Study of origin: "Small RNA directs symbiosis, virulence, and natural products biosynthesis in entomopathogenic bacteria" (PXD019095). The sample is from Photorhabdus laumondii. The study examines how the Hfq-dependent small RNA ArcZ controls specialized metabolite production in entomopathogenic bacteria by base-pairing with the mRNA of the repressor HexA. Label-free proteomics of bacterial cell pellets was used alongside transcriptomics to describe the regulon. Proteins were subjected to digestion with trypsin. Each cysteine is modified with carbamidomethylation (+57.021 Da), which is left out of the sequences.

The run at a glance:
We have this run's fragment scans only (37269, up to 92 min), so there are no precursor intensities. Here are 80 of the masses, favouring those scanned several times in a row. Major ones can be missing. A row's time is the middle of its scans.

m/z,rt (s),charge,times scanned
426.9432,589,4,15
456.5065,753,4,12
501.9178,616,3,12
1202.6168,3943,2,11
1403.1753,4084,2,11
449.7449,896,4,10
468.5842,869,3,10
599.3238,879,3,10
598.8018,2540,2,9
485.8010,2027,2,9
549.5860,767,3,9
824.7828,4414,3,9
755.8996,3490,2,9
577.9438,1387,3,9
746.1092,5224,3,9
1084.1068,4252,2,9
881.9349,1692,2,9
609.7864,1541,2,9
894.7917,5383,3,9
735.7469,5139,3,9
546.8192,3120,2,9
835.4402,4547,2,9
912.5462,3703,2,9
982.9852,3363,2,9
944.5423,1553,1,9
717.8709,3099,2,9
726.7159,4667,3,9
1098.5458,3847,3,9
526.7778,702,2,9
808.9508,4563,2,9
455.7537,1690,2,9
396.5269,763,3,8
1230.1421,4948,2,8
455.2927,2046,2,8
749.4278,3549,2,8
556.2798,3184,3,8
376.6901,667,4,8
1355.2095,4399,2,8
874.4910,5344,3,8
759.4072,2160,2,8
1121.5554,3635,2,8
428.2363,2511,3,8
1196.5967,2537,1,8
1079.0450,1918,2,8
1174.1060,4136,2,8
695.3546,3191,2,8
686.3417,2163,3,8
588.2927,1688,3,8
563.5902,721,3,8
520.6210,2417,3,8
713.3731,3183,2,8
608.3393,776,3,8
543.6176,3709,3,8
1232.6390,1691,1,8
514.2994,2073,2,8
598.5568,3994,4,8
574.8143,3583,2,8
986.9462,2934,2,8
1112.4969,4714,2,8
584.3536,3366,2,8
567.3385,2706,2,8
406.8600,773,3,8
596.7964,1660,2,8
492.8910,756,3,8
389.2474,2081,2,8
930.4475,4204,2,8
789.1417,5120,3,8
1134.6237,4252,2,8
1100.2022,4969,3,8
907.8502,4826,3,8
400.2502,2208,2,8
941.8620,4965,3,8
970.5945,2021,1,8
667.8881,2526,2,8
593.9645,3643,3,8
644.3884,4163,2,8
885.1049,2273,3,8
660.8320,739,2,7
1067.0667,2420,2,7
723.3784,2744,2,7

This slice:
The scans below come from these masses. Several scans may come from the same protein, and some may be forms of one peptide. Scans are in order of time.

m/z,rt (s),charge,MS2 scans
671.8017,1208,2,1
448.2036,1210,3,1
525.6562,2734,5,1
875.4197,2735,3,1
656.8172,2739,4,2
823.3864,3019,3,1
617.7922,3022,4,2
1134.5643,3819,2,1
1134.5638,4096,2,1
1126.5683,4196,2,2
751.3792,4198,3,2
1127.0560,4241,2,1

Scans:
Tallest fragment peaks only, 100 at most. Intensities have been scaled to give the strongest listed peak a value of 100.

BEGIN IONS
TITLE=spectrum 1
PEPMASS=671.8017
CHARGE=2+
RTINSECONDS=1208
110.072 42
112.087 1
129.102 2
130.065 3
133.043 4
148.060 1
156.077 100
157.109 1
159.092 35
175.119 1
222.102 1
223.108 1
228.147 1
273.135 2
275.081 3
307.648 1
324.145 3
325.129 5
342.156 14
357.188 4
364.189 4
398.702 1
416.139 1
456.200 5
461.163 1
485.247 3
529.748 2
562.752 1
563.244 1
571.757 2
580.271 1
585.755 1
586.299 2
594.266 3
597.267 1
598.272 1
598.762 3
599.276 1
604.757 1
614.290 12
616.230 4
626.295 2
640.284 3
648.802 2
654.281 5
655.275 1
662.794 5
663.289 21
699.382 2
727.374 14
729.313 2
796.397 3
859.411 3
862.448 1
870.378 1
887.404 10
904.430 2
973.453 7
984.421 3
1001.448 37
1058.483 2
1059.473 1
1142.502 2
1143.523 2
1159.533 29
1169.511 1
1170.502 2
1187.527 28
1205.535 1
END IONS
Fragment ions: 156.077 = y1 +H | 342.156 = y2 +W | 456.200 = y3 +N | 616.230 = y4 +C | 729.313 = y5 +L | 228.147 = b2 +RA | 357.188 = b3 +E | 485.247 = b4 +Q | 614.290 = b5 +E | 307.648 = b5++ | 727.374 = b6 +L | 364.189 = b6++ | 887.404 = b7 +C | 1001.448 = b8 +N | 1187.527 = b9 +W | 594.266 = b9++ | 324.145 = y2-H2O | 597.267 = b5-NH3 | 870.378 = b7-NH3 | 984.421 = b8-NH3 | 1169.511 = b9-H2O | 1170.502 = b9-NH3 | 585.755 = b9-NH3++ | 586.299 = a5 | 699.382 = a6 | 859.411 = a7 | 973.453 = a8 | 1159.533 = a9 | 662.794 = precursor-H2O++ | 663.289 = precursor-NH3++ | 275.081 = int. CN | 461.163 = int. CNW | 110.072 = imm. H | 112.087 = imm. R-NH3 | 133.043 = imm. C(cam) | 159.092 = imm. W
Leading candidate: RAEQELCNWH
P(correct): 0.99

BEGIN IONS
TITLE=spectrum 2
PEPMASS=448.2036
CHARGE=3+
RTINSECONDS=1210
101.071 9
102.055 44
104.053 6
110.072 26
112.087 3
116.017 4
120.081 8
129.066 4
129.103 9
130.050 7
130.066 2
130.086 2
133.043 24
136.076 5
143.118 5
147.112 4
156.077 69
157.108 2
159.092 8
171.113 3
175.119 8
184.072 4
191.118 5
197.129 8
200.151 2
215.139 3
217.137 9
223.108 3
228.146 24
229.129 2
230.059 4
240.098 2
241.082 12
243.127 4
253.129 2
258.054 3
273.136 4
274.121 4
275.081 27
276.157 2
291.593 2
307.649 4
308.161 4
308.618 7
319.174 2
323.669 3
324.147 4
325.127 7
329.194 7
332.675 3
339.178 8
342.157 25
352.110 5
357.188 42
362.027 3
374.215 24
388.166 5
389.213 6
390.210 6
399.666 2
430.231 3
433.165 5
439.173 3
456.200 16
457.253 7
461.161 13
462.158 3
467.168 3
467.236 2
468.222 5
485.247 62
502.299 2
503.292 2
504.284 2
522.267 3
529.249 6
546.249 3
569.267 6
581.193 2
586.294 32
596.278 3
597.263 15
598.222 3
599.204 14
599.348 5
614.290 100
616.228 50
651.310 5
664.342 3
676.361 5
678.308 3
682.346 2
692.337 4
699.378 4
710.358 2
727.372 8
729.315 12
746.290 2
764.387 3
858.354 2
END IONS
The same neutral mass as scan 1, at another charge and at about the same time. Recurring here: scan 1's b5, b5++, b6, y1, y2, y3, y4 and y5.
Fragment ions: 156.077 = y1 +H | 342.157 = y2 +W | 456.200 = y3 +N | 616.228 = y4 +C | 308.618 = y4++ | 729.315 = y5 +L | 858.354 = y6 +E | 228.146 = b2 +RA | 357.188 = b3 +E | 485.247 = b4 +Q | 243.127 = b4++ | 614.290 = b5 +E | 307.649 = b5++ | 727.372 = b6 +L | 324.147 = y2-H2O | 439.173 = y3-NH3 | 598.222 = y4-H2O | 599.204 = y4-NH3 | 339.178 = b3-H2O | 467.236 = b4-H2O | 468.222 = b4-NH3 | 596.278 = b5-H2O | 597.263 = b5-NH3 | 200.151 = a2 | 329.194 = a3 | 457.253 = a4 | 586.294 = a5 | 699.378 = a6 | 274.121 = int. LC | 275.081 = int. CN | 388.166 = int. LCN | 461.161 = int. CNW | 101.071 = imm. Q | 102.055 = imm. E | 110.072 = imm. H | 112.087 = imm. R-NH3 | 133.043 = imm. C(cam) | 159.092 = imm. W | 462.158 = int. CNW isotope
Leading candidate: RAEQELCNWH
P(correct): 0.99

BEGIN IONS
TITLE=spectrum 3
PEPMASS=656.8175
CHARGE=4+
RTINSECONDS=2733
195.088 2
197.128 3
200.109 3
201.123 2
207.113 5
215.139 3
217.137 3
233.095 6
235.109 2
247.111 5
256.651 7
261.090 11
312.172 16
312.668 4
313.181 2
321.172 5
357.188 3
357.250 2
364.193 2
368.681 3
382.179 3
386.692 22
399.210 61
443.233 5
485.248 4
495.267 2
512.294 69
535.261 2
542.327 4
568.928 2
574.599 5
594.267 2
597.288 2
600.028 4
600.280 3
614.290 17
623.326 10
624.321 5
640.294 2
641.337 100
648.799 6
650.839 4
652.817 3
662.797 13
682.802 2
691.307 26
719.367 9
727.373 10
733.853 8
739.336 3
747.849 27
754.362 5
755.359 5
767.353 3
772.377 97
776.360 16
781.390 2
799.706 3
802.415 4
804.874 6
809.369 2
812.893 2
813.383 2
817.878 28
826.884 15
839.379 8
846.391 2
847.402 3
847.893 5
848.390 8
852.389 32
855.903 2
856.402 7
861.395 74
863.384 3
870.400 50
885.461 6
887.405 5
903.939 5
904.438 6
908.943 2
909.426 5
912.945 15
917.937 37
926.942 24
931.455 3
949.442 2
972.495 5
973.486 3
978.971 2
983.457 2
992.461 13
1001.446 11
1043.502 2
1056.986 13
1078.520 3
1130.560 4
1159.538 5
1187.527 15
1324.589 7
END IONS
Against scan 2, this peptide measures about 1281.65 Da heavier. The peaks in common include scan 2's b3, b4, b5 and b6. Moved by the same mass, divided by the ion's charge: scan 2's y4++ to 949.442 (y16++ here).
Fragment ions: 399.210 = y3 +SHR | 200.109 = y3++ | 512.294 = y4 +I | 256.651 = y4++ | 641.337 = y5 +E | 321.172 = y5++ | 772.377 = y6 +M | 386.692 = y6++ | 885.461 = y7 +I | 443.233 = y7++ | 972.495 = y8 +S | 1130.560 = y10 +GT | 650.839 = y12++ +GI | 719.367 = y13++ +H | 949.442 = y16++ +CNW | 799.706 = y20+++ | 600.028 = y20++++ | 357.188 = b3 +RAE | 485.248 = b4 +Q | 614.290 = b5 +E | 727.373 = b6 +L | 364.193 = b6++ | 887.405 = b7 +C | 1001.446 = b8 +N | 1187.527 = b9 +W | 594.267 = b9++ | 1324.589 = b10 +H | 662.797 = b10++ | 691.307 = b11++ +G | 747.849 = b12++ +I | 776.360 = b13++ +G | 826.884 = b14++ +T | 870.400 = b15++ +S | 926.942 = b16++ +I | 992.461 = b17++ +M | 1056.986 = b18++ +E | 382.179 = y3-NH3 | 495.267 = y4-NH3 | 623.326 = y5-H2O | 754.362 = y6-H2O | 739.336 = b12-NH3++ | 767.353 = b13-H2O++ | 817.878 = b14-H2O++ | 861.395 = b15-H2O++ | 917.937 = b16-H2O++ | 1159.538 = a9 | 195.088 = int. HG | 201.123 = int. SI | 233.095 = int. ME-CO | 261.090 = int. ME | 600.280 = y20++++ isotope | 624.321 = y5-H2O isotope | 973.486 = y8 isotope
Leading candidate: RAEQELCNWHGIGTSIMEISHR
P(correct): 0.99

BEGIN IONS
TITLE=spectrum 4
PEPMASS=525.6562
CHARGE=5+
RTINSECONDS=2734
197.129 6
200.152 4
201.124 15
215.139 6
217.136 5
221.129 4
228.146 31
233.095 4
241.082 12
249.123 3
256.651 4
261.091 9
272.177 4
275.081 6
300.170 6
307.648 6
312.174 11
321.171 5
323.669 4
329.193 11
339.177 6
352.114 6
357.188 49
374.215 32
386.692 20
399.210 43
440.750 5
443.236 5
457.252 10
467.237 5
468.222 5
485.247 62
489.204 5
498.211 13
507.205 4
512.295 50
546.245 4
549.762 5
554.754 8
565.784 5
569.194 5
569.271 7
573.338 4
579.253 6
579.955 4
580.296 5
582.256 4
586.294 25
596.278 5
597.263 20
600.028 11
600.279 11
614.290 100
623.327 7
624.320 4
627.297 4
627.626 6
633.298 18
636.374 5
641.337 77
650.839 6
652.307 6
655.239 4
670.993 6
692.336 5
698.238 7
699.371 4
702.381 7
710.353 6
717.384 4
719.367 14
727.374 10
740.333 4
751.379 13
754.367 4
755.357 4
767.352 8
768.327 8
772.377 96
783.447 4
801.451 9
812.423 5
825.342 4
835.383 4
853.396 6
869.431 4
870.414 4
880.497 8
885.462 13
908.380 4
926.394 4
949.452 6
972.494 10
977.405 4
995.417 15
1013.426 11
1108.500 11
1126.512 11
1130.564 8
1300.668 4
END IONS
Same neutral mass as scan 3, in a different charge state and at about the same time. Shared peaks include that scan's y6++, y7, y7++, y8, y10, y12++, y13++ and y16++.
Fragment ions: 312.174 = y2 +HR | 399.210 = y3 +S | 512.295 = y4 +I | 256.651 = y4++ | 641.337 = y5 +E | 321.171 = y5++ | 772.377 = y6 +M | 386.692 = y6++ | 885.462 = y7 +I | 443.236 = y7++ | 972.494 = y8 +S | 1130.564 = y10 +GT | 565.784 = y10++ | 1300.668 = y12 +GI | 650.839 = y12++ | 719.367 = y13++ +H | 869.431 = y15++ +NW | 579.955 = y15+++ | 949.452 = y16++ +C | 633.298 = y16+++ | 670.993 = y17+++ +L | 228.146 = b2 +RA | 357.188 = b3 +E | 485.247 = b4 +Q | 614.290 = b5 +E | 307.648 = b5++ | 727.374 = b6 +L | 623.327 = y5-H2O | 754.367 = y6-H2O | 755.357 = y6-NH3 | 339.177 = b3-H2O | 467.237 = b4-H2O | 468.222 = b4-NH3 | 596.278 = b5-H2O | 597.263 = b5-NH3 | 710.353 = b6-NH3 | 767.352 = b13-H2O++ | 200.152 = a2 | 329.193 = a3 | 457.252 = a4 | 586.294 = a5 | 699.371 = a6 | 201.124 = int. SI | 233.095 = int. ME-CO | 261.091 = int. ME | 275.081 = int. CN | 580.296 = y15+++ isotope | 624.320 = y5-H2O isotope
Leading candidate: RAEQELCNWHGIGTSIMEISHR
P(correct): 0.99
Likely interfering peptide: HSDDNEPFSALAFK/3 at m/z 526.58, with 569.194 = b5 | 636.374 = y6 | 698.238 = b6 | 783.447 = y7 | 880.497 = y8

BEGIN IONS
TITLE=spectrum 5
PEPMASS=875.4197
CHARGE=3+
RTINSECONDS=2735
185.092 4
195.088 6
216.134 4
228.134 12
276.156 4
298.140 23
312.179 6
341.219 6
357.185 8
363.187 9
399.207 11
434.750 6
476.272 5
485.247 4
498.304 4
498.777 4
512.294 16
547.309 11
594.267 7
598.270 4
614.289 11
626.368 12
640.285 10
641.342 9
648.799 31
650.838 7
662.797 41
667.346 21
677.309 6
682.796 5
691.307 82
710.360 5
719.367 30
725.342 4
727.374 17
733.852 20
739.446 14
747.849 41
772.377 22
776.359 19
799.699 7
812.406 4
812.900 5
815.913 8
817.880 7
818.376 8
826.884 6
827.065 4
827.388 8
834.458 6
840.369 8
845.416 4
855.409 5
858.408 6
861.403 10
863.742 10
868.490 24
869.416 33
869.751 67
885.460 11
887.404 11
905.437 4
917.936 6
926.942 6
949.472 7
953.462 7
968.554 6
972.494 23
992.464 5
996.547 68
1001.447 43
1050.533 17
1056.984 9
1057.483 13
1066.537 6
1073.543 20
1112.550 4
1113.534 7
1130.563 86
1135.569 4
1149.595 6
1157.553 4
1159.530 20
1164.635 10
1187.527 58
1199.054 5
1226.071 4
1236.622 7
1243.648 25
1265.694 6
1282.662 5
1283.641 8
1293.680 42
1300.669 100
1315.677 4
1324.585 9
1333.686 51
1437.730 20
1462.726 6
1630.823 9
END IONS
The same neutral mass as scan 3, at another charge and at about the same time. The peaks in common include that scan's y5, y6, y7, y8, y10, y12++, y13++ and y20+++.
Fragment ions: 312.179 = y2 +HR | 399.207 = y3 +S | 512.294 = y4 +I | 641.342 = y5 +E | 772.377 = y6 +M | 885.460 = y7 +I | 972.494 = y8 +S | 1073.543 = y9 +T | 1130.563 = y10 +G | 1243.648 = y11 +I | 1300.669 = y12 +G | 650.838 = y12++ | 1437.730 = y13 +H | 719.367 = y13++ | 812.406 = y14++ +W | 1199.054 = y20++ | 799.699 = y20+++ | 357.185 = b3 +RAE | 485.247 = b4 +Q | 614.289 = b5 +E | 727.374 = b6 +L | 887.404 = b7 +C | 1001.447 = b8 +N | 1187.527 = b9 +W | 594.267 = b9++ | 1324.585 = b10 +H | 662.797 = b10++ | 691.307 = b11++ +G | 747.849 = b12++ +I | 776.359 = b13++ +G | 826.884 = b14++ +T | 926.942 = b16++ +SI | 992.464 = b17++ +M | 1056.984 = b18++ +E | 1113.534 = b19++ +I | 1112.550 = y10-H2O | 1282.662 = y12-H2O | 1283.641 = y12-NH3 | 1226.071 = y21-NH3++ | 682.796 = b11-NH3++ | 817.880 = b14-H2O++ | 818.376 = b14-NH3++ | 861.403 = b15-H2O++ | 917.936 = b16-H2O++ | 1159.530 = a9 | 869.751 = precursor-NH3+++ | 195.088 = int. HG | 228.134 = int. GIG | 812.900 = y14++ isotope | 827.388 = b14++ isotope | 1057.483 = b18++ isotope
Leading candidate: RAEQELCNWHGIGTSIMEISHR
P(correct): 0.99
Likely interfering peptide: RLEVQLEQPAEPSVTDSSLALSKE/3 at m/z 876.12, with 276.156 = y2 | 363.187 = y3 | 476.272 = y4 | 498.304 = b4 | 547.309 = y5 | 626.368 = b5 | 739.446 = b6 | 834.458 = y8 | 868.490 = b7 | 949.472 = y9 | 996.547 = b8 | 1050.533 = y10 | 1149.595 = y11 | 1164.635 = b10 | 1236.622 = y12 | 1293.680 = b11 | 1333.686 = y13 | 1462.726 = y14 | 1630.823 = y16

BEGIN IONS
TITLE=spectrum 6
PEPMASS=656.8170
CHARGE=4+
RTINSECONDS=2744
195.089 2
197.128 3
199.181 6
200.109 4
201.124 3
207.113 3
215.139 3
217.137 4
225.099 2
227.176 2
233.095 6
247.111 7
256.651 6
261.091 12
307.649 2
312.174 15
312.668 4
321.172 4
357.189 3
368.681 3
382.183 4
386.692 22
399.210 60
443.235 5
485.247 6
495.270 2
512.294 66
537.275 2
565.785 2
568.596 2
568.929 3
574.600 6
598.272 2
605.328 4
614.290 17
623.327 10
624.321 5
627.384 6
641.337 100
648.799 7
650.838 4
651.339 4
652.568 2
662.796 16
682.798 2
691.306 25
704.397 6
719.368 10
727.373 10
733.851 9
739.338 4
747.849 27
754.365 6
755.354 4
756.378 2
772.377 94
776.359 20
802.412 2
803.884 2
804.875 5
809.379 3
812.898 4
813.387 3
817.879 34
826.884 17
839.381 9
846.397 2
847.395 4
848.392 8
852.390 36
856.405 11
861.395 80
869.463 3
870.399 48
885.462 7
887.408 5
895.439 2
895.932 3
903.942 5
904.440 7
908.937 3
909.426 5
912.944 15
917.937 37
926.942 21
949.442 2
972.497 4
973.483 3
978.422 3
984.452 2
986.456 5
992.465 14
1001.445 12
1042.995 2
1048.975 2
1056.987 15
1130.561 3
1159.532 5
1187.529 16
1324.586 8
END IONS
Same neutral mass as scan 5, in a different charge state and at about the same time. Shared peaks include scan 5's y4, y5, y6, y7, y8, y10, y12++ and y13++.
Fragment ions: 399.210 = y3 +SHR | 200.109 = y3++ | 512.294 = y4 +I | 256.651 = y4++ | 641.337 = y5 +E | 321.172 = y5++ | 772.377 = y6 +M | 386.692 = y6++ | 885.462 = y7 +I | 443.235 = y7++ | 972.497 = y8 +S | 537.275 = y9++ +T | 1130.561 = y10 +G | 565.785 = y10++ | 650.838 = y12++ +GI | 719.368 = y13++ +H | 949.442 = y16++ +CNW | 357.189 = b3 +RAE | 485.247 = b4 +Q | 614.290 = b5 +E | 307.649 = b5++ | 727.373 = b6 +L | 887.408 = b7 +C | 1001.445 = b8 +N | 1187.529 = b9 +W | 1324.586 = b10 +H | 662.796 = b10++ | 691.306 = b11++ +G | 747.849 = b12++ +I | 776.359 = b13++ +G | 826.884 = b14++ +T | 870.399 = b15++ +S | 926.942 = b16++ +I | 992.465 = b17++ +M | 1056.987 = b18++ +E | 382.183 = y3-NH3 | 495.270 = y4-NH3 | 623.327 = y5-H2O | 754.365 = y6-H2O | 755.354 = y6-NH3 | 682.798 = b11-NH3++ | 739.338 = b12-NH3++ | 817.879 = b14-H2O++ | 861.395 = b15-H2O++ | 917.937 = b16-H2O++ | 1159.532 = a9 | 195.089 = int. HG | 201.124 = int. SI | 225.099 = int. SH | 233.095 = int. ME-CO | 261.091 = int. ME | 624.321 = y5-H2O isotope | 651.339 = y12++ isotope
Leading candidate: RAEQELCNWHGIGTSIMEISHR
P(correct): 0.99

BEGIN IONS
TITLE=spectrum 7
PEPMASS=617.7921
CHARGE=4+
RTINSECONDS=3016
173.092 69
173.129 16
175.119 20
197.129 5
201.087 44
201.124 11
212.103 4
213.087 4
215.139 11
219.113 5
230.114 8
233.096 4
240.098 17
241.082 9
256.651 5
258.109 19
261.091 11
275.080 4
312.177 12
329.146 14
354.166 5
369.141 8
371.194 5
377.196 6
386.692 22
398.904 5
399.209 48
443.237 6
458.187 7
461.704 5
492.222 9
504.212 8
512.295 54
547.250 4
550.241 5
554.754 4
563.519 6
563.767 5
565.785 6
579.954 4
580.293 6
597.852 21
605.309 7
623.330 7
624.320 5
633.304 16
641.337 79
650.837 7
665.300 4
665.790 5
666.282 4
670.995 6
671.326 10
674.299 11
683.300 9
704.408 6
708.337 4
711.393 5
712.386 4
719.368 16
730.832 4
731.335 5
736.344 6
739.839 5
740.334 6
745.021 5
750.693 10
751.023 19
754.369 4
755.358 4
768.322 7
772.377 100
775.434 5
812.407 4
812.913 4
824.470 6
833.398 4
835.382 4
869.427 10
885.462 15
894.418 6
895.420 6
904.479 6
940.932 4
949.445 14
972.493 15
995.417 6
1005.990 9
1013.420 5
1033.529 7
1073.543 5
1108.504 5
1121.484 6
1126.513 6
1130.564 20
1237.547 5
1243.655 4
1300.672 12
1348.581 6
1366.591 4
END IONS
Against scan 5, this peptide measures about 156.10 Da lighter. The peaks in common include that scan's y8, y9, y10, y11, y12, y12++, y13++ and y14++. Moved by the same mass: that scan's b3 to 201.087 (b2 here), b4 to 329.146 (b3 here), b5 to 458.187 (b4 here).
Fragment ions: 175.119 = y1 +R | 312.177 = y2 +H | 399.209 = y3 +S | 512.295 = y4 +I | 256.651 = y4++ | 641.337 = y5 +E | 772.377 = y6 +M | 386.692 = y6++ | 885.462 = y7 +I | 443.237 = y7++ | 972.493 = y8 +S | 1073.543 = y9 +T | 1130.564 = y10 +G | 565.785 = y10++ | 1243.655 = y11 +I | 1300.672 = y12 +G | 650.837 = y12++ | 719.368 = y13++ +H | 812.407 = y14++ +W | 869.427 = y15++ +N | 579.954 = y15+++ | 949.445 = y16++ +C | 633.304 = y16+++ | 1005.990 = y17++ +L | 670.995 = y17+++ | 201.087 = b2 +AE | 329.146 = b3 +Q | 458.187 = b4 +E | 623.330 = y5-H2O | 754.369 = y6-H2O | 755.358 = y6-NH3 | 940.932 = y16-NH3++ | 1013.420 = b8-H2O | 173.092 = a2 | 173.129 = int. SI-CO | 201.124 = int. SI | 230.114 = int. EQ-CO | 233.096 = int. ME-CO | 240.098 = int. EQ-H2O | 258.109 = int. EQ | 261.091 = int. ME | 275.080 = int. CN | 371.194 = int. QEL | 580.293 = y15+++ isotope | 671.326 = y17+++ isotope | 812.913 = y14++ isotope
Leading candidate: AEQELCNWHGIGTSIMEISHR
P(correct): 0.99

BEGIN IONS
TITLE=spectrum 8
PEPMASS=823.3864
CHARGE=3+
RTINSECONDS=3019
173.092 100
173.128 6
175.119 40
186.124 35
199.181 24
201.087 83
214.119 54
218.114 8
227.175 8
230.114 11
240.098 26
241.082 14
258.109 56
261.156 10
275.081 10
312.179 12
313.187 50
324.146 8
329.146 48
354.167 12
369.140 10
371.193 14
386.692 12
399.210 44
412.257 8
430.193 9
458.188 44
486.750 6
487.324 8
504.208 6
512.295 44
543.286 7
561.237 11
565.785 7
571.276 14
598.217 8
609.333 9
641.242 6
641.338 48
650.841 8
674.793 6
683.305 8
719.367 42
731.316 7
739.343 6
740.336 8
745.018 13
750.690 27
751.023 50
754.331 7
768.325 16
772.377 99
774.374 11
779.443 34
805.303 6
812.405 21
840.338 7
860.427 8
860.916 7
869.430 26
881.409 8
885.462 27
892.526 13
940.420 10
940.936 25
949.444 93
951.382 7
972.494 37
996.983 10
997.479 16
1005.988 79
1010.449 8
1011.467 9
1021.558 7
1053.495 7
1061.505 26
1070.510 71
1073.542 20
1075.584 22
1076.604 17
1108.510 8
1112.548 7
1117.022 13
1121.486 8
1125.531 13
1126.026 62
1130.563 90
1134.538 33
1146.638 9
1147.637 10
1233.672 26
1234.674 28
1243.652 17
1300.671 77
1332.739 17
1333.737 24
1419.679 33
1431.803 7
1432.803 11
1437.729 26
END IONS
Same neutral mass as scan 7, at another charge and at about the same time. The peaks in common include that scan's y11, y12, y12++, y13++, y14++, y15++, y16++ and y17++.
Fragment ions: 175.119 = y1 +R | 312.179 = y2 +H | 399.210 = y3 +S | 512.295 = y4 +I | 641.338 = y5 +E | 772.377 = y6 +M | 386.692 = y6++ | 885.462 = y7 +I | 972.494 = y8 +S | 486.750 = y8++ | 1073.542 = y9 +T | 1130.563 = y10 +G | 565.785 = y10++ | 1243.652 = y11 +I | 1300.671 = y12 +G | 650.841 = y12++ | 1437.729 = y13 +H | 719.367 = y13++ | 812.405 = y14++ +W | 869.430 = y15++ +N | 949.444 = y16++ +C | 1005.988 = y17++ +L | 1070.510 = y18++ +E | 1134.538 = y19++ +Q | 201.087 = b2 +AE | 329.146 = b3 +Q | 458.188 = b4 +E | 571.276 = b5 +L | 1112.548 = y10-H2O | 860.427 = y15-H2O++ | 860.916 = y15-NH3++ | 940.936 = y16-NH3++ | 996.983 = y17-H2O++ | 997.479 = y17-NH3++ | 1061.505 = y18-H2O++ | 1125.531 = y19-H2O++ | 1126.026 = y19-NH3++ | 173.092 = a2 | 430.193 = a4 | 543.286 = a5 | 230.114 = int. EQ-CO | 240.098 = int. EQ-H2O | 258.109 = int. EQ | 275.081 = int. CN | 324.146 = int. WH | 371.193 = int. QEL | 598.217 = int. CNWH
Leading candidate: AEQELCNWHGIGTSIMEISHR
P(correct): 0.99

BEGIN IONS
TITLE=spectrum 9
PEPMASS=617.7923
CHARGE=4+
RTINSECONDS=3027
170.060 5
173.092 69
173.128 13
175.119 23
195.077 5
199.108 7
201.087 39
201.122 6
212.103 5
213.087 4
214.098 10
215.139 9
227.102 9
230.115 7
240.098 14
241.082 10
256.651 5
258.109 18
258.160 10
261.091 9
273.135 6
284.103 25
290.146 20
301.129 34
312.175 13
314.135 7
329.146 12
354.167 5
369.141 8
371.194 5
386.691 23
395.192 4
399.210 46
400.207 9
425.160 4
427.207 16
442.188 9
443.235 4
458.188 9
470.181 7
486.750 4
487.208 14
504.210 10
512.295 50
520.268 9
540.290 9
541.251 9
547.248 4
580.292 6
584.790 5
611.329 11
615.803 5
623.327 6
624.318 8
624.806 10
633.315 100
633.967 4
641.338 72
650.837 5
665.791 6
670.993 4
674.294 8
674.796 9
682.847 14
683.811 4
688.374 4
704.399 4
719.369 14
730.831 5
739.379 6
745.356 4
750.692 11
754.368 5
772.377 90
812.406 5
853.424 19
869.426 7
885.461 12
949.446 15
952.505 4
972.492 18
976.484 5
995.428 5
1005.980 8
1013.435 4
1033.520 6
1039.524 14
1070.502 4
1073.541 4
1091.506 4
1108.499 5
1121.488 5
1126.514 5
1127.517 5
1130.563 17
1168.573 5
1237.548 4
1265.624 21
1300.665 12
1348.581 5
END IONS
Same precursor as scan 7 and at about the same time. The peaks in common include scan 7's y12, y12++, y13++, y14++, y15++, y16++, y17++ and y17+++.
Fragment ions: 175.119 = y1 +R | 312.175 = y2 +H | 399.210 = y3 +S | 512.295 = y4 +I | 256.651 = y4++ | 641.338 = y5 +E | 772.377 = y6 +M | 386.691 = y6++ | 885.461 = y7 +I | 443.235 = y7++ | 972.492 = y8 +S | 486.750 = y8++ | 1073.541 = y9 +T | 1130.563 = y10 +G | 1300.665 = y12 +GI | 650.837 = y12++ | 719.369 = y13++ +H | 812.406 = y14++ +W | 869.426 = y15++ +N | 949.446 = y16++ +C | 1005.980 = y17++ +L | 670.993 = y17+++ | 1070.502 = y18++ +E | 201.087 = b2 +AE | 329.146 = b3 +Q | 458.188 = b4 +E | 623.327 = y5-H2O | 624.318 = y5-NH3 | 754.368 = y6-H2O | 173.092 = a2 | 173.128 = int. SI-CO | 201.122 = int. SI | 230.115 = int. EQ-CO | 240.098 = int. EQ-H2O | 258.109 = int. EQ | 261.091 = int. ME | 273.135 = int. NW-CO | 301.129 = int. NW | 371.194 = int. QEL | 400.207 = y3 isotope
Leading candidate: AEQELCNWHGIGTSIMEISHR
P(correct): 0.99

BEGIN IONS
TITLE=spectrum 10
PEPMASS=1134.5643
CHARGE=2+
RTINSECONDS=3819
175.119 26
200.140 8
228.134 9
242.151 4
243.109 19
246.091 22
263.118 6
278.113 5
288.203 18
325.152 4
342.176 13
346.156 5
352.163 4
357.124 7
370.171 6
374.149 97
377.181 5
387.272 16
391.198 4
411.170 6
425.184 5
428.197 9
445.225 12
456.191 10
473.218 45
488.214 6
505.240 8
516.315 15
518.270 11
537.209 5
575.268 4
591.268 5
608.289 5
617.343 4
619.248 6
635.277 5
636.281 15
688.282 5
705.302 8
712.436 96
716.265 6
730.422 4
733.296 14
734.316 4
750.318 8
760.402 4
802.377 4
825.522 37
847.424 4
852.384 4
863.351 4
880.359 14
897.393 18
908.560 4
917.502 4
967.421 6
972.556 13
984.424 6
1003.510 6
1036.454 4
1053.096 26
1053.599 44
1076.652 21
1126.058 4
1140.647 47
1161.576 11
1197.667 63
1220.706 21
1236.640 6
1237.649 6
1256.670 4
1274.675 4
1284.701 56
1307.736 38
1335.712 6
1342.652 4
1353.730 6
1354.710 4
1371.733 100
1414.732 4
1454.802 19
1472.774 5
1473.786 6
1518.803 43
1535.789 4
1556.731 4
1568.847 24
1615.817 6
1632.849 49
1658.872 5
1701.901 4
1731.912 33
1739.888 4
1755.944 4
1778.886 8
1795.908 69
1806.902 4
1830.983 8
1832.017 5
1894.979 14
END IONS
Fragment ions: 175.119 = y1 +R | 288.203 = y2 +L | 387.272 = y3 +V | 516.315 = y4 +E | 712.436 = y6 +PV | 825.522 = y7 +L | 972.556 = y8 +M[+15.9949] | 1140.647 = y10 +PA | 1197.667 = y11 +G | 1284.701 = y12 +S | 1371.733 = y13 +S | 1518.803 = y14 +F | 1632.849 = y15 +N | 1795.908 = y16 +Y | 1894.979 = y17 +V | 246.091 = b2 +MN | 374.149 = b3 +Q | 473.218 = b4 +V | 636.281 = b5 +Y | 750.318 = b6 +N | 897.393 = b7 +F | 984.424 = b8 +S | 908.560 = y8-CH4SO | 1076.652 = y10-CH4SO | 1220.706 = y12-CH4SO | 1307.736 = y13-CH4SO | 1353.730 = y13-H2O | 1354.710 = y13-NH3 | 1454.802 = y14-CH4SO | 1568.847 = y15-CH4SO | 1615.817 = y15-NH3 | 1731.912 = y16-CH4SO | 1778.886 = y16-NH3 | 1830.983 = y17-CH4SO | 1003.510 = y18-NH3++ | 357.124 = b3-NH3 | 456.191 = b4-NH3 | 733.296 = b6-NH3 | 880.359 = b7-NH3 | 346.156 = a3 | 445.225 = a4 | 608.289 = a5 | 1126.058 = precursor-NH3++ | 200.140 = int. QV-CO | 228.134 = int. QV | 243.109 = int. NQ | 278.113 = int. YN | 342.176 = int. NQV | 377.181 = int. VYN | 391.198 = int. QVY | 425.184 = int. YNF | 505.240 = int. NQVY | 1832.017 = y17-CH4SO isotope
Leading candidate: MNQVYNFSSGPAM[+15.9949]LPVEVLR
P(correct): 0.99

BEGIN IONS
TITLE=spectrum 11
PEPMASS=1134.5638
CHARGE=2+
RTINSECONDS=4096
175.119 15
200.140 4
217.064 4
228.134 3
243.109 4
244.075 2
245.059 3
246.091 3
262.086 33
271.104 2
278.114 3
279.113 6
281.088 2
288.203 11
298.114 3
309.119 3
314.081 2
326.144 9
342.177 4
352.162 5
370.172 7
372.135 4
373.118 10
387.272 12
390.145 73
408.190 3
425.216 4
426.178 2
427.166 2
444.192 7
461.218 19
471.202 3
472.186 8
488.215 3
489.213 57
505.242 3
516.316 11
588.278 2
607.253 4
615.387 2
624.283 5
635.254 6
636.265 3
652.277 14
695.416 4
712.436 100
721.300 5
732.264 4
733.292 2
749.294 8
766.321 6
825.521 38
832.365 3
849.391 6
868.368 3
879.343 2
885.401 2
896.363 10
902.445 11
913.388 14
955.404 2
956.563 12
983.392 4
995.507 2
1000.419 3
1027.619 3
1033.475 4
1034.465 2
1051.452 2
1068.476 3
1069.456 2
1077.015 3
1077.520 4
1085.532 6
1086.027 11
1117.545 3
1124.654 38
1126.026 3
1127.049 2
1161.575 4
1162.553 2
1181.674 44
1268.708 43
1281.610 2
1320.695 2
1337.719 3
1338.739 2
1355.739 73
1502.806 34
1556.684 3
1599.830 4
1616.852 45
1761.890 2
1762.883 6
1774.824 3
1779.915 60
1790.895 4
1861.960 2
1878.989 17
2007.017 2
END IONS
Same precursor as scan 10, but 5 min later. A modification may sit on another residue here, which would move the fragments between the two sites. The peaks in common include that scan's y1, y2, y3, y4, y6 and y7.
Fragment ions: 175.119 = y1 +R | 288.203 = y2 +L | 387.272 = y3 +V | 516.316 = y4 +E | 615.387 = y5 +V | 712.436 = y6 +P | 825.521 = y7 +L | 956.563 = y8 +M | 1124.654 = y10 +PA | 1181.674 = y11 +G | 1268.708 = y12 +S | 1355.739 = y13 +S | 1502.806 = y14 +F | 1616.852 = y15 +N | 1779.915 = y16 +Y | 1878.989 = y17 +V | 262.086 = b2 +M[+15.9949]N | 390.145 = b3 +Q | 489.213 = b4 +V | 652.277 = b5 +Y | 766.321 = b6 +N | 913.388 = b7 +F | 1000.419 = b8 +S | 1556.684 = b14 | 695.416 = y6-NH3 | 1337.719 = y13-H2O | 1599.830 = y15-NH3 | 1761.890 = y16-H2O | 1762.883 = y16-NH3 | 1861.960 = y17-NH3 | 995.507 = y18-NH3++ | 244.075 = b2-H2O | 245.059 = b2-NH3 | 326.144 = b3-CH4SO | 372.135 = b3-H2O | 373.118 = b3-NH3 | 425.216 = b4-CH4SO | 471.202 = b4-H2O | 472.186 = b4-NH3 | 588.278 = b5-CH4SO | 635.254 = b5-NH3 | 749.294 = b6-NH3 | 849.391 = b7-CH4SO | 896.363 = b7-NH3 | 983.392 = b8-NH3 | 461.218 = a4 | 624.283 = a5 | 885.401 = a7 | 200.140 = int. QV-CO | 228.134 = int. QV | 243.109 = int. NQ | 278.114 = int. YN | 342.177 = int. NQV | 505.242 = int. NQVY | 636.265 = b5-NH3 isotope | 1338.739 = y13-H2O isotope
Leading candidate: M[+15.9949]NQVYNFSSGPAMLPVEVLR
P(correct): 0.99

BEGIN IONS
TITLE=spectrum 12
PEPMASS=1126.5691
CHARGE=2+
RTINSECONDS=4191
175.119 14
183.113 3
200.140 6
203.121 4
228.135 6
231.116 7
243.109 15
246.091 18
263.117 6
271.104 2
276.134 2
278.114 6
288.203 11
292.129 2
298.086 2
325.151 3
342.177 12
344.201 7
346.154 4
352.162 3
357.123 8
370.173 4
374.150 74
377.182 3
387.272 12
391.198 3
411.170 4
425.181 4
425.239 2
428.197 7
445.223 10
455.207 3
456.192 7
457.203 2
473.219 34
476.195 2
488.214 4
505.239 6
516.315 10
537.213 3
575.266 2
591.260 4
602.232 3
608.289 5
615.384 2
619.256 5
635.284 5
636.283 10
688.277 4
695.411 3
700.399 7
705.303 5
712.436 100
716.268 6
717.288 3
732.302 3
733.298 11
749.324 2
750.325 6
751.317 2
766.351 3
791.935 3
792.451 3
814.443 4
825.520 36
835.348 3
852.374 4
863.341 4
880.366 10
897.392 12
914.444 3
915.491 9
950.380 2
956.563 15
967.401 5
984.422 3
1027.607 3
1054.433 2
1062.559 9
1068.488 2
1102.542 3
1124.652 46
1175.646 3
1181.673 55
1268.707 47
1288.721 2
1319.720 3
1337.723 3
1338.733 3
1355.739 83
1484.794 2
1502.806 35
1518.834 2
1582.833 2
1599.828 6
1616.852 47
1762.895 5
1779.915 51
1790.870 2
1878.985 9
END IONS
Against scan 11, this peptide measures about 15.99 Da lighter. The peaks in common include scan 11's y10, y11, y12, y13, y14, y15, y16 and y17. Shifted by that mass: that scan's b2 to 246.091, b3 to 374.150, b4 to 473.219, b5 to 636.283, b6 to 750.325.
Fragment ions: 175.119 = y1 +R | 288.203 = y2 +L | 387.272 = y3 +V | 516.315 = y4 +E | 615.384 = y5 +V | 712.436 = y6 +P | 825.520 = y7 +L | 956.563 = y8 +M | 1027.607 = y9 +A | 1124.652 = y10 +P | 1181.673 = y11 +G | 1268.707 = y12 +S | 1355.739 = y13 +S | 1502.806 = y14 +F | 1616.852 = y15 +N | 1779.915 = y16 +Y | 1878.985 = y17 +V | 246.091 = b2 +MN | 374.150 = b3 +Q | 473.219 = b4 +V | 636.283 = b5 +Y | 750.325 = b6 +N | 897.392 = b7 +F | 984.422 = b8 +S | 695.411 = y6-NH3 | 1337.723 = y13-H2O | 1484.794 = y14-H2O | 1599.828 = y15-NH3 | 1762.895 = y16-NH3 | 357.123 = b3-NH3 | 455.207 = b4-H2O | 456.192 = b4-NH3 | 619.256 = b5-NH3 | 733.298 = b6-NH3 | 880.366 = b7-NH3 | 967.401 = b8-NH3 | 1054.433 = b9-NH3 | 346.154 = a3 | 445.223 = a4 | 608.289 = a5 | 200.140 = int. QV-CO | 228.135 = int. QV | 243.109 = int. NQ | 278.114 = int. YN | 342.177 = int. NQV | 377.182 = int. VYN | 391.198 = int. QVY | 425.181 = int. YNF | 425.239 = int. PVEV | 505.239 = int. NQVY | 457.203 = b4-NH3 isotope | 751.317 = b6 isotope | 1338.733 = y13-H2O isotope
Leading candidate: MNQVYNFSSGPAMLPVEVLR
P(correct): 0.99

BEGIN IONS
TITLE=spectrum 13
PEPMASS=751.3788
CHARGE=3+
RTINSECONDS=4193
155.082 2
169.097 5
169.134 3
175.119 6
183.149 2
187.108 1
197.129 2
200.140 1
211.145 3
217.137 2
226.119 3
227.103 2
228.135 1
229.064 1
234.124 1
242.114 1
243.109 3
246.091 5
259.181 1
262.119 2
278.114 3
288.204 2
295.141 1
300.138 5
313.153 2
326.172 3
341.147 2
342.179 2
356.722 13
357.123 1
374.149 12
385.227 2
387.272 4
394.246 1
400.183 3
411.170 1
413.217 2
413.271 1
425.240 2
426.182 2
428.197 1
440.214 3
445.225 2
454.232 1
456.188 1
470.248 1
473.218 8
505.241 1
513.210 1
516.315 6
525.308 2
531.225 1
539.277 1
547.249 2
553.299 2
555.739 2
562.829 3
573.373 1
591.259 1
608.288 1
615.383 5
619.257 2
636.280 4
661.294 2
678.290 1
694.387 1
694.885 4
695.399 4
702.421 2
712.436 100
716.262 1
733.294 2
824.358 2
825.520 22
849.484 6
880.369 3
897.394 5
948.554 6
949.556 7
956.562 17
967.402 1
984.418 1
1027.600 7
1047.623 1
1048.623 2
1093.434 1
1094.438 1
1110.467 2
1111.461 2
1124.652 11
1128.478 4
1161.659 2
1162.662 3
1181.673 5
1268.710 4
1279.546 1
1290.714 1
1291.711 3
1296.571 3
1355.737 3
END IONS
Same neutral mass as scan 12, in a different charge state and at about the same time. Shared peaks include that scan's y6, y7, y8, y9, y10, y11, y12 and y13.
Fragment ions: 175.119 = y1 +R | 288.204 = y2 +L | 387.272 = y3 +V | 516.315 = y4 +E | 615.383 = y5 +V | 712.436 = y6 +P | 356.722 = y6++ | 825.520 = y7 +L | 956.562 = y8 +M | 1027.600 = y9 +A | 1124.652 = y10 +P | 562.829 = y10++ | 1181.673 = y11 +G | 1268.710 = y12 +S | 1355.737 = y13 +S | 246.091 = b2 +MN | 374.149 = b3 +Q | 473.218 = b4 +V | 636.280 = b5 +Y | 897.394 = b7 +NF | 984.418 = b8 +S | 1128.478 = b10 +SG | 1296.571 = b12 +PA | 229.064 = b2-NH3 | 357.123 = b3-NH3 | 456.188 = b4-NH3 | 619.257 = b5-NH3 | 733.294 = b6-NH3 | 880.369 = b7-NH3 | 967.402 = b8-NH3 | 1110.467 = b10-H2O | 1111.461 = b10-NH3 | 1279.546 = b12-NH3 | 445.225 = a4 | 608.288 = a5 | 155.082 = int. GP | 169.097 = int. PA | 169.134 = int. PV-CO | 197.129 = int. PV | 200.140 = int. QV-CO | 226.119 = int. GPA | 228.135 = int. QV | 234.124 = int. NF-CO | 242.114 = int. SGP | 243.109 = int. NQ | 262.119 = int. NF | 278.114 = int. YN | 300.138 = int. PAM | 313.153 = int. SGPA | 326.172 = int. PVE | 342.179 = int. NQV | 413.217 = int. PAML | 425.240 = int. PVEV | 505.241 = int. NQVY
Leading candidate: MNQVYNFSSGPAMLPVEVLR
P(correct): 0.99
Likely interfering peptide: LPENVVFEAILTR/2 at m/z 750.93, with 211.145 = b2 | 454.232 = b4 | 553.299 = b5 | 573.373 = y5 | 702.421 = y6 | 849.484 = y7 | 948.554 = y8 | 1047.623 = y9 | 1161.659 = y10 | 1290.714 = y11

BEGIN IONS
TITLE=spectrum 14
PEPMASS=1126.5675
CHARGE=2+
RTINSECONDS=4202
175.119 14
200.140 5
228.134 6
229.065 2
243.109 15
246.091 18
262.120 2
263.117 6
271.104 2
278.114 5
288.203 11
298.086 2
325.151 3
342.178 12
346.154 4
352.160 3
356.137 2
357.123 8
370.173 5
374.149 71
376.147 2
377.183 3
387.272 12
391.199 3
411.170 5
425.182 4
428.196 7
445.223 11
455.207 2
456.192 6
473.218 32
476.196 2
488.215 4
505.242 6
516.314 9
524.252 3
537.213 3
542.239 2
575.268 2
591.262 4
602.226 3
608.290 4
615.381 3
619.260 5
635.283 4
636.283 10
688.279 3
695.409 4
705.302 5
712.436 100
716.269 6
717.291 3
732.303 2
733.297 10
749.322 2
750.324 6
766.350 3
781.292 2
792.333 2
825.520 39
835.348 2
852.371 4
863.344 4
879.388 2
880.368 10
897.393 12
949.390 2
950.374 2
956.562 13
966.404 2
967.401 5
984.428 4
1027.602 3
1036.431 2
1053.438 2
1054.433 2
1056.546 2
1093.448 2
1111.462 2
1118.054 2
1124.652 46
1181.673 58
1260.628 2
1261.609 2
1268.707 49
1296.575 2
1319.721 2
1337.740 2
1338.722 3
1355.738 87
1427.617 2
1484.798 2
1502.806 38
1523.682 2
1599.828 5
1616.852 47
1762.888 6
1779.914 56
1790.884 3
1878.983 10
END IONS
The same precursor as scan 12 and at about the same time. Recurring here: scan 12's y10, y11, y12, y13, y14, y15, y16 and y17.
Fragment ions: 175.119 = y1 +R | 288.203 = y2 +L | 387.272 = y3 +V | 516.314 = y4 +E | 615.381 = y5 +V | 712.436 = y6 +P | 825.520 = y7 +L | 956.562 = y8 +M | 1027.602 = y9 +A | 1124.652 = y10 +P | 1181.673 = y11 +G | 1268.707 = y12 +S | 1355.738 = y13 +S | 1502.806 = y14 +F | 1616.852 = y15 +N | 1779.914 = y16 +Y | 1878.983 = y17 +V | 246.091 = b2 +MN | 374.149 = b3 +Q | 473.218 = b4 +V | 636.283 = b5 +Y | 750.324 = b6 +N | 897.393 = b7 +F | 984.428 = b8 +S | 1296.575 = b12 | 1427.617 = b13 +M | 695.409 = y6-NH3 | 1338.722 = y13-NH3 | 1484.798 = y14-H2O | 1599.828 = y15-NH3 | 1762.888 = y16-NH3 | 229.065 = b2-NH3 | 356.137 = b3-H2O | 357.123 = b3-NH3 | 455.207 = b4-H2O | 456.192 = b4-NH3 | 619.260 = b5-NH3 | 733.297 = b6-NH3 | 879.388 = b7-H2O | 880.368 = b7-NH3 | 967.401 = b8-NH3 | 1053.438 = b9-H2O | 1054.433 = b9-NH3 | 1111.462 = b10-NH3 | 346.154 = a3 | 445.223 = a4 | 608.290 = a5 | 1118.054 = precursor-NH3++ | 200.140 = int. QV-CO | 228.134 = int. QV | 243.109 = int. NQ | 262.120 = int. NF | 278.114 = int. YN | 342.178 = int. NQV | 377.183 = int. VYN | 391.199 = int. QVY | 425.182 = int. YNF | 505.242 = int. NQVY | 524.252 = int. VYNF
Leading candidate: MNQVYNFSSGPAMLPVEVLR
P(correct): 0.99

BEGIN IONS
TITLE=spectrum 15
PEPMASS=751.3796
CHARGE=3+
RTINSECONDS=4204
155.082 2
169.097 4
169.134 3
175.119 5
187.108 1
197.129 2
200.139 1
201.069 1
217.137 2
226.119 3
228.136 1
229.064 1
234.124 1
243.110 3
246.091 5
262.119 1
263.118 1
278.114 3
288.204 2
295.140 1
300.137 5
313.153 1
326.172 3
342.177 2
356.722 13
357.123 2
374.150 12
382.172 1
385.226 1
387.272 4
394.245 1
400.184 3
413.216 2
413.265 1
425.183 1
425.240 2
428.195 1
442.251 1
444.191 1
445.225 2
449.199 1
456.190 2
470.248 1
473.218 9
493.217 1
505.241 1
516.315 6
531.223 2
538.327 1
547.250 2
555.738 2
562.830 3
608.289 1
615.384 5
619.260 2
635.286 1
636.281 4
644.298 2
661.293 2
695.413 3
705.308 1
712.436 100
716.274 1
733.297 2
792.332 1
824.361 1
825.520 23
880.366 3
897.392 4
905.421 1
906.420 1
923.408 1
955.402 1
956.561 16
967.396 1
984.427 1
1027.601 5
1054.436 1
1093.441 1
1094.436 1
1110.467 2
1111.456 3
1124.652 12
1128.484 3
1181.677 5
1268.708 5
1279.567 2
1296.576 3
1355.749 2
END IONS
The same precursor as scan 13 and at about the same time. The peaks in common include that scan's y7, y8, y9, y10, y10++, y11, y12 and y13.
Fragment ions: 175.119 = y1 +R | 288.204 = y2 +L | 387.272 = y3 +V | 516.315 = y4 +E | 615.384 = y5 +V | 712.436 = y6 +P | 356.722 = y6++ | 825.520 = y7 +L | 413.265 = y7++ | 956.561 = y8 +M | 1027.601 = y9 +A | 1124.652 = y10 +P | 562.830 = y10++ | 1181.677 = y11 +G | 1268.708 = y12 +S | 1355.749 = y13 +S | 246.091 = b2 +MN | 374.150 = b3 +Q | 473.218 = b4 +V | 636.281 = b5 +Y | 897.392 = b7 +NF | 984.427 = b8 +S | 1128.484 = b10 +SG | 1296.576 = b12 +PA | 695.413 = y6-NH3 | 229.064 = b2-NH3 | 357.123 = b3-NH3 | 456.190 = b4-NH3 | 619.260 = b5-NH3 | 733.297 = b6-NH3 | 880.366 = b7-NH3 | 967.396 = b8-NH3 | 1054.436 = b9-NH3 | 1110.467 = b10-H2O | 1111.456 = b10-NH3 | 445.225 = a4 | 608.289 = a5 | 155.082 = int. GP | 169.097 = int. PA | 169.134 = int. PV-CO | 197.129 = int. PV | 200.139 = int. QV-CO | 226.119 = int. GPA | 228.136 = int. QV | 234.124 = int. NF-CO | 243.110 = int. NQ | 262.119 = int. NF | 278.114 = int. YN | 300.137 = int. PAM | 313.153 = int. SGPA | 326.172 = int. PVE | 342.177 = int. NQV | 413.216 = int. PAML | 425.183 = int. YNF | 425.240 = int. PVEV | 505.241 = int. NQVY | 538.327 = int. PVEVL
Leading candidate: MNQVYNFSSGPAMLPVEVLR
P(correct): 0.99

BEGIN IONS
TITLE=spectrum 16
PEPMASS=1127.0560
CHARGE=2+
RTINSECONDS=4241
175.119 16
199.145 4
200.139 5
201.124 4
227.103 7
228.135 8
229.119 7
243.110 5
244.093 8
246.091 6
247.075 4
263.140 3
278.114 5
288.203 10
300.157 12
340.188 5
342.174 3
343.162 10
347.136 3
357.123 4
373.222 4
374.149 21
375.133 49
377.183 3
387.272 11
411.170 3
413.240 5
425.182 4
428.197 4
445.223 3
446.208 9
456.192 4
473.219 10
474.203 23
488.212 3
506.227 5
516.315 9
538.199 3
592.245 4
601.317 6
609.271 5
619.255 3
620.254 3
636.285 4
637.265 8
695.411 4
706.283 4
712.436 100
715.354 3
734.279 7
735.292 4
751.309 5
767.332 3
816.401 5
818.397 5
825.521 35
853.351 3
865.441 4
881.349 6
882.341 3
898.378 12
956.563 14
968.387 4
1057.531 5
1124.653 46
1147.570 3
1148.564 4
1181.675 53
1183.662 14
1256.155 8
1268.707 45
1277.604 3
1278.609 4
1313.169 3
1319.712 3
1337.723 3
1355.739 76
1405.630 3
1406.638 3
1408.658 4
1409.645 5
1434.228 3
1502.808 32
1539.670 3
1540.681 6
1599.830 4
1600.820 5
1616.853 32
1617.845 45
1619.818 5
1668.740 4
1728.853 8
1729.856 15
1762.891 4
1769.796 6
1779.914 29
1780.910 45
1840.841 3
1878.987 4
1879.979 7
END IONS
Compared with scan 12, the neutral mass is about 0.97 Da heavier. Recurring here: that scan's y10, y11, y12, y13, y14, y15, y16 and y17. Moved by the same mass: that scan's b3 to 375.133, b4 to 474.203, b5 to 637.265, b6 to 751.309, b7 to 898.378.
Fragment ions: 175.119 = y1 +R | 288.203 = y2 +L | 387.272 = y3 +V | 516.315 = y4 +E | 712.436 = y6 +PV | 825.521 = y7 +L | 956.563 = y8 +M | 1124.653 = y10 +PA | 1181.675 = y11 +G | 1268.707 = y12 +S | 1355.739 = y13 +S | 1502.808 = y14 +F | 1616.853 = y15 +N | 1779.914 = y16 +Y | 1878.987 = y17 +V | 247.075 = b2 +MN[+0.9840] | 375.133 = b3 +Q | 474.203 = b4 +V | 637.265 = b5 +Y | 751.309 = b6 +N | 898.378 = b7 +F | 695.411 = y6-NH3 | 1337.723 = y13-H2O | 1599.830 = y15-NH3 | 1762.891 = y16-NH3 | 357.123 = b3-H2O | 456.192 = b4-H2O | 619.255 = b5-H2O | 734.279 = b6-NH3 | 881.349 = b7-NH3 | 968.387 = b8-NH3 | 347.136 = a3 | 446.208 = a4 | 609.271 = a5 | 200.139 = int. QV-CO | 201.124 = int. VE-CO | 228.135 = int. QV | 229.119 = int. VE | 244.093 = int. N[+0.9840]Q | 263.140 = int. VY | 278.114 = int. YN | 343.162 = int. N[+0.9840]QV | 377.183 = int. VYN | 425.182 = int. YNF | 506.227 = int. N[+0.9840]QVY | 735.292 = b6-NH3 isotope | 882.341 = b7-NH3 isotope | 1600.820 = y15-NH3 isotope | 1617.845 = y15 isotope | 1780.910 = y16 isotope | 1879.979 = y17 isotope
Leading candidate: MN[+0.9840]QVYNFSSGPAMLPVEVLR
P(correct): 0.85
Competing matches: MNQ[+0.9840]VYNFSSGPAMLPVEVLR, 0.10

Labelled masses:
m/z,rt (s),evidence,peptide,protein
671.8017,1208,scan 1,RAEQELCNWH,serC
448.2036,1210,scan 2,RAEQELCNWH,serC
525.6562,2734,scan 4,RAEQELCNWHGIGTSIMEISHR,serC
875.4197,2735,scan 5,RAEQELCNWHGIGTSIMEISHR,serC
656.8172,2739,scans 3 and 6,RAEQELCNWHGIGTSIMEISHR,serC
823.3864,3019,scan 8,AEQELCNWHGIGTSIMEISHR,serC
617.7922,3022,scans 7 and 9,AEQELCNWHGIGTSIMEISHR,serC
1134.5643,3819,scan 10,MNQVYNFSSGPAM[+15.9949]LPVEVLR,serC
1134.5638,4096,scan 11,M[+15.9949]NQVYNFSSGPAMLPVEVLR,serC
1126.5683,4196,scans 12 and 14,MNQVYNFSSGPAMLPVEVLR,serC
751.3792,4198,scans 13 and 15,MNQVYNFSSGPAMLPVEVLR,serC
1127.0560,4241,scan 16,MN[+0.9840]QVYNFSSGPAMLPVEVLR (site uncertain),serC

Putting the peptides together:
- Scans 1, 2, 3, 4, 5, 6, 7, 8, 9, 10, 11, 12, 13, 14, 15 and 16: 4 peptides of Phosphoserine aminotransferase (serC, Q7N6D6). These scans cover residues 1-42 of its 362 residues.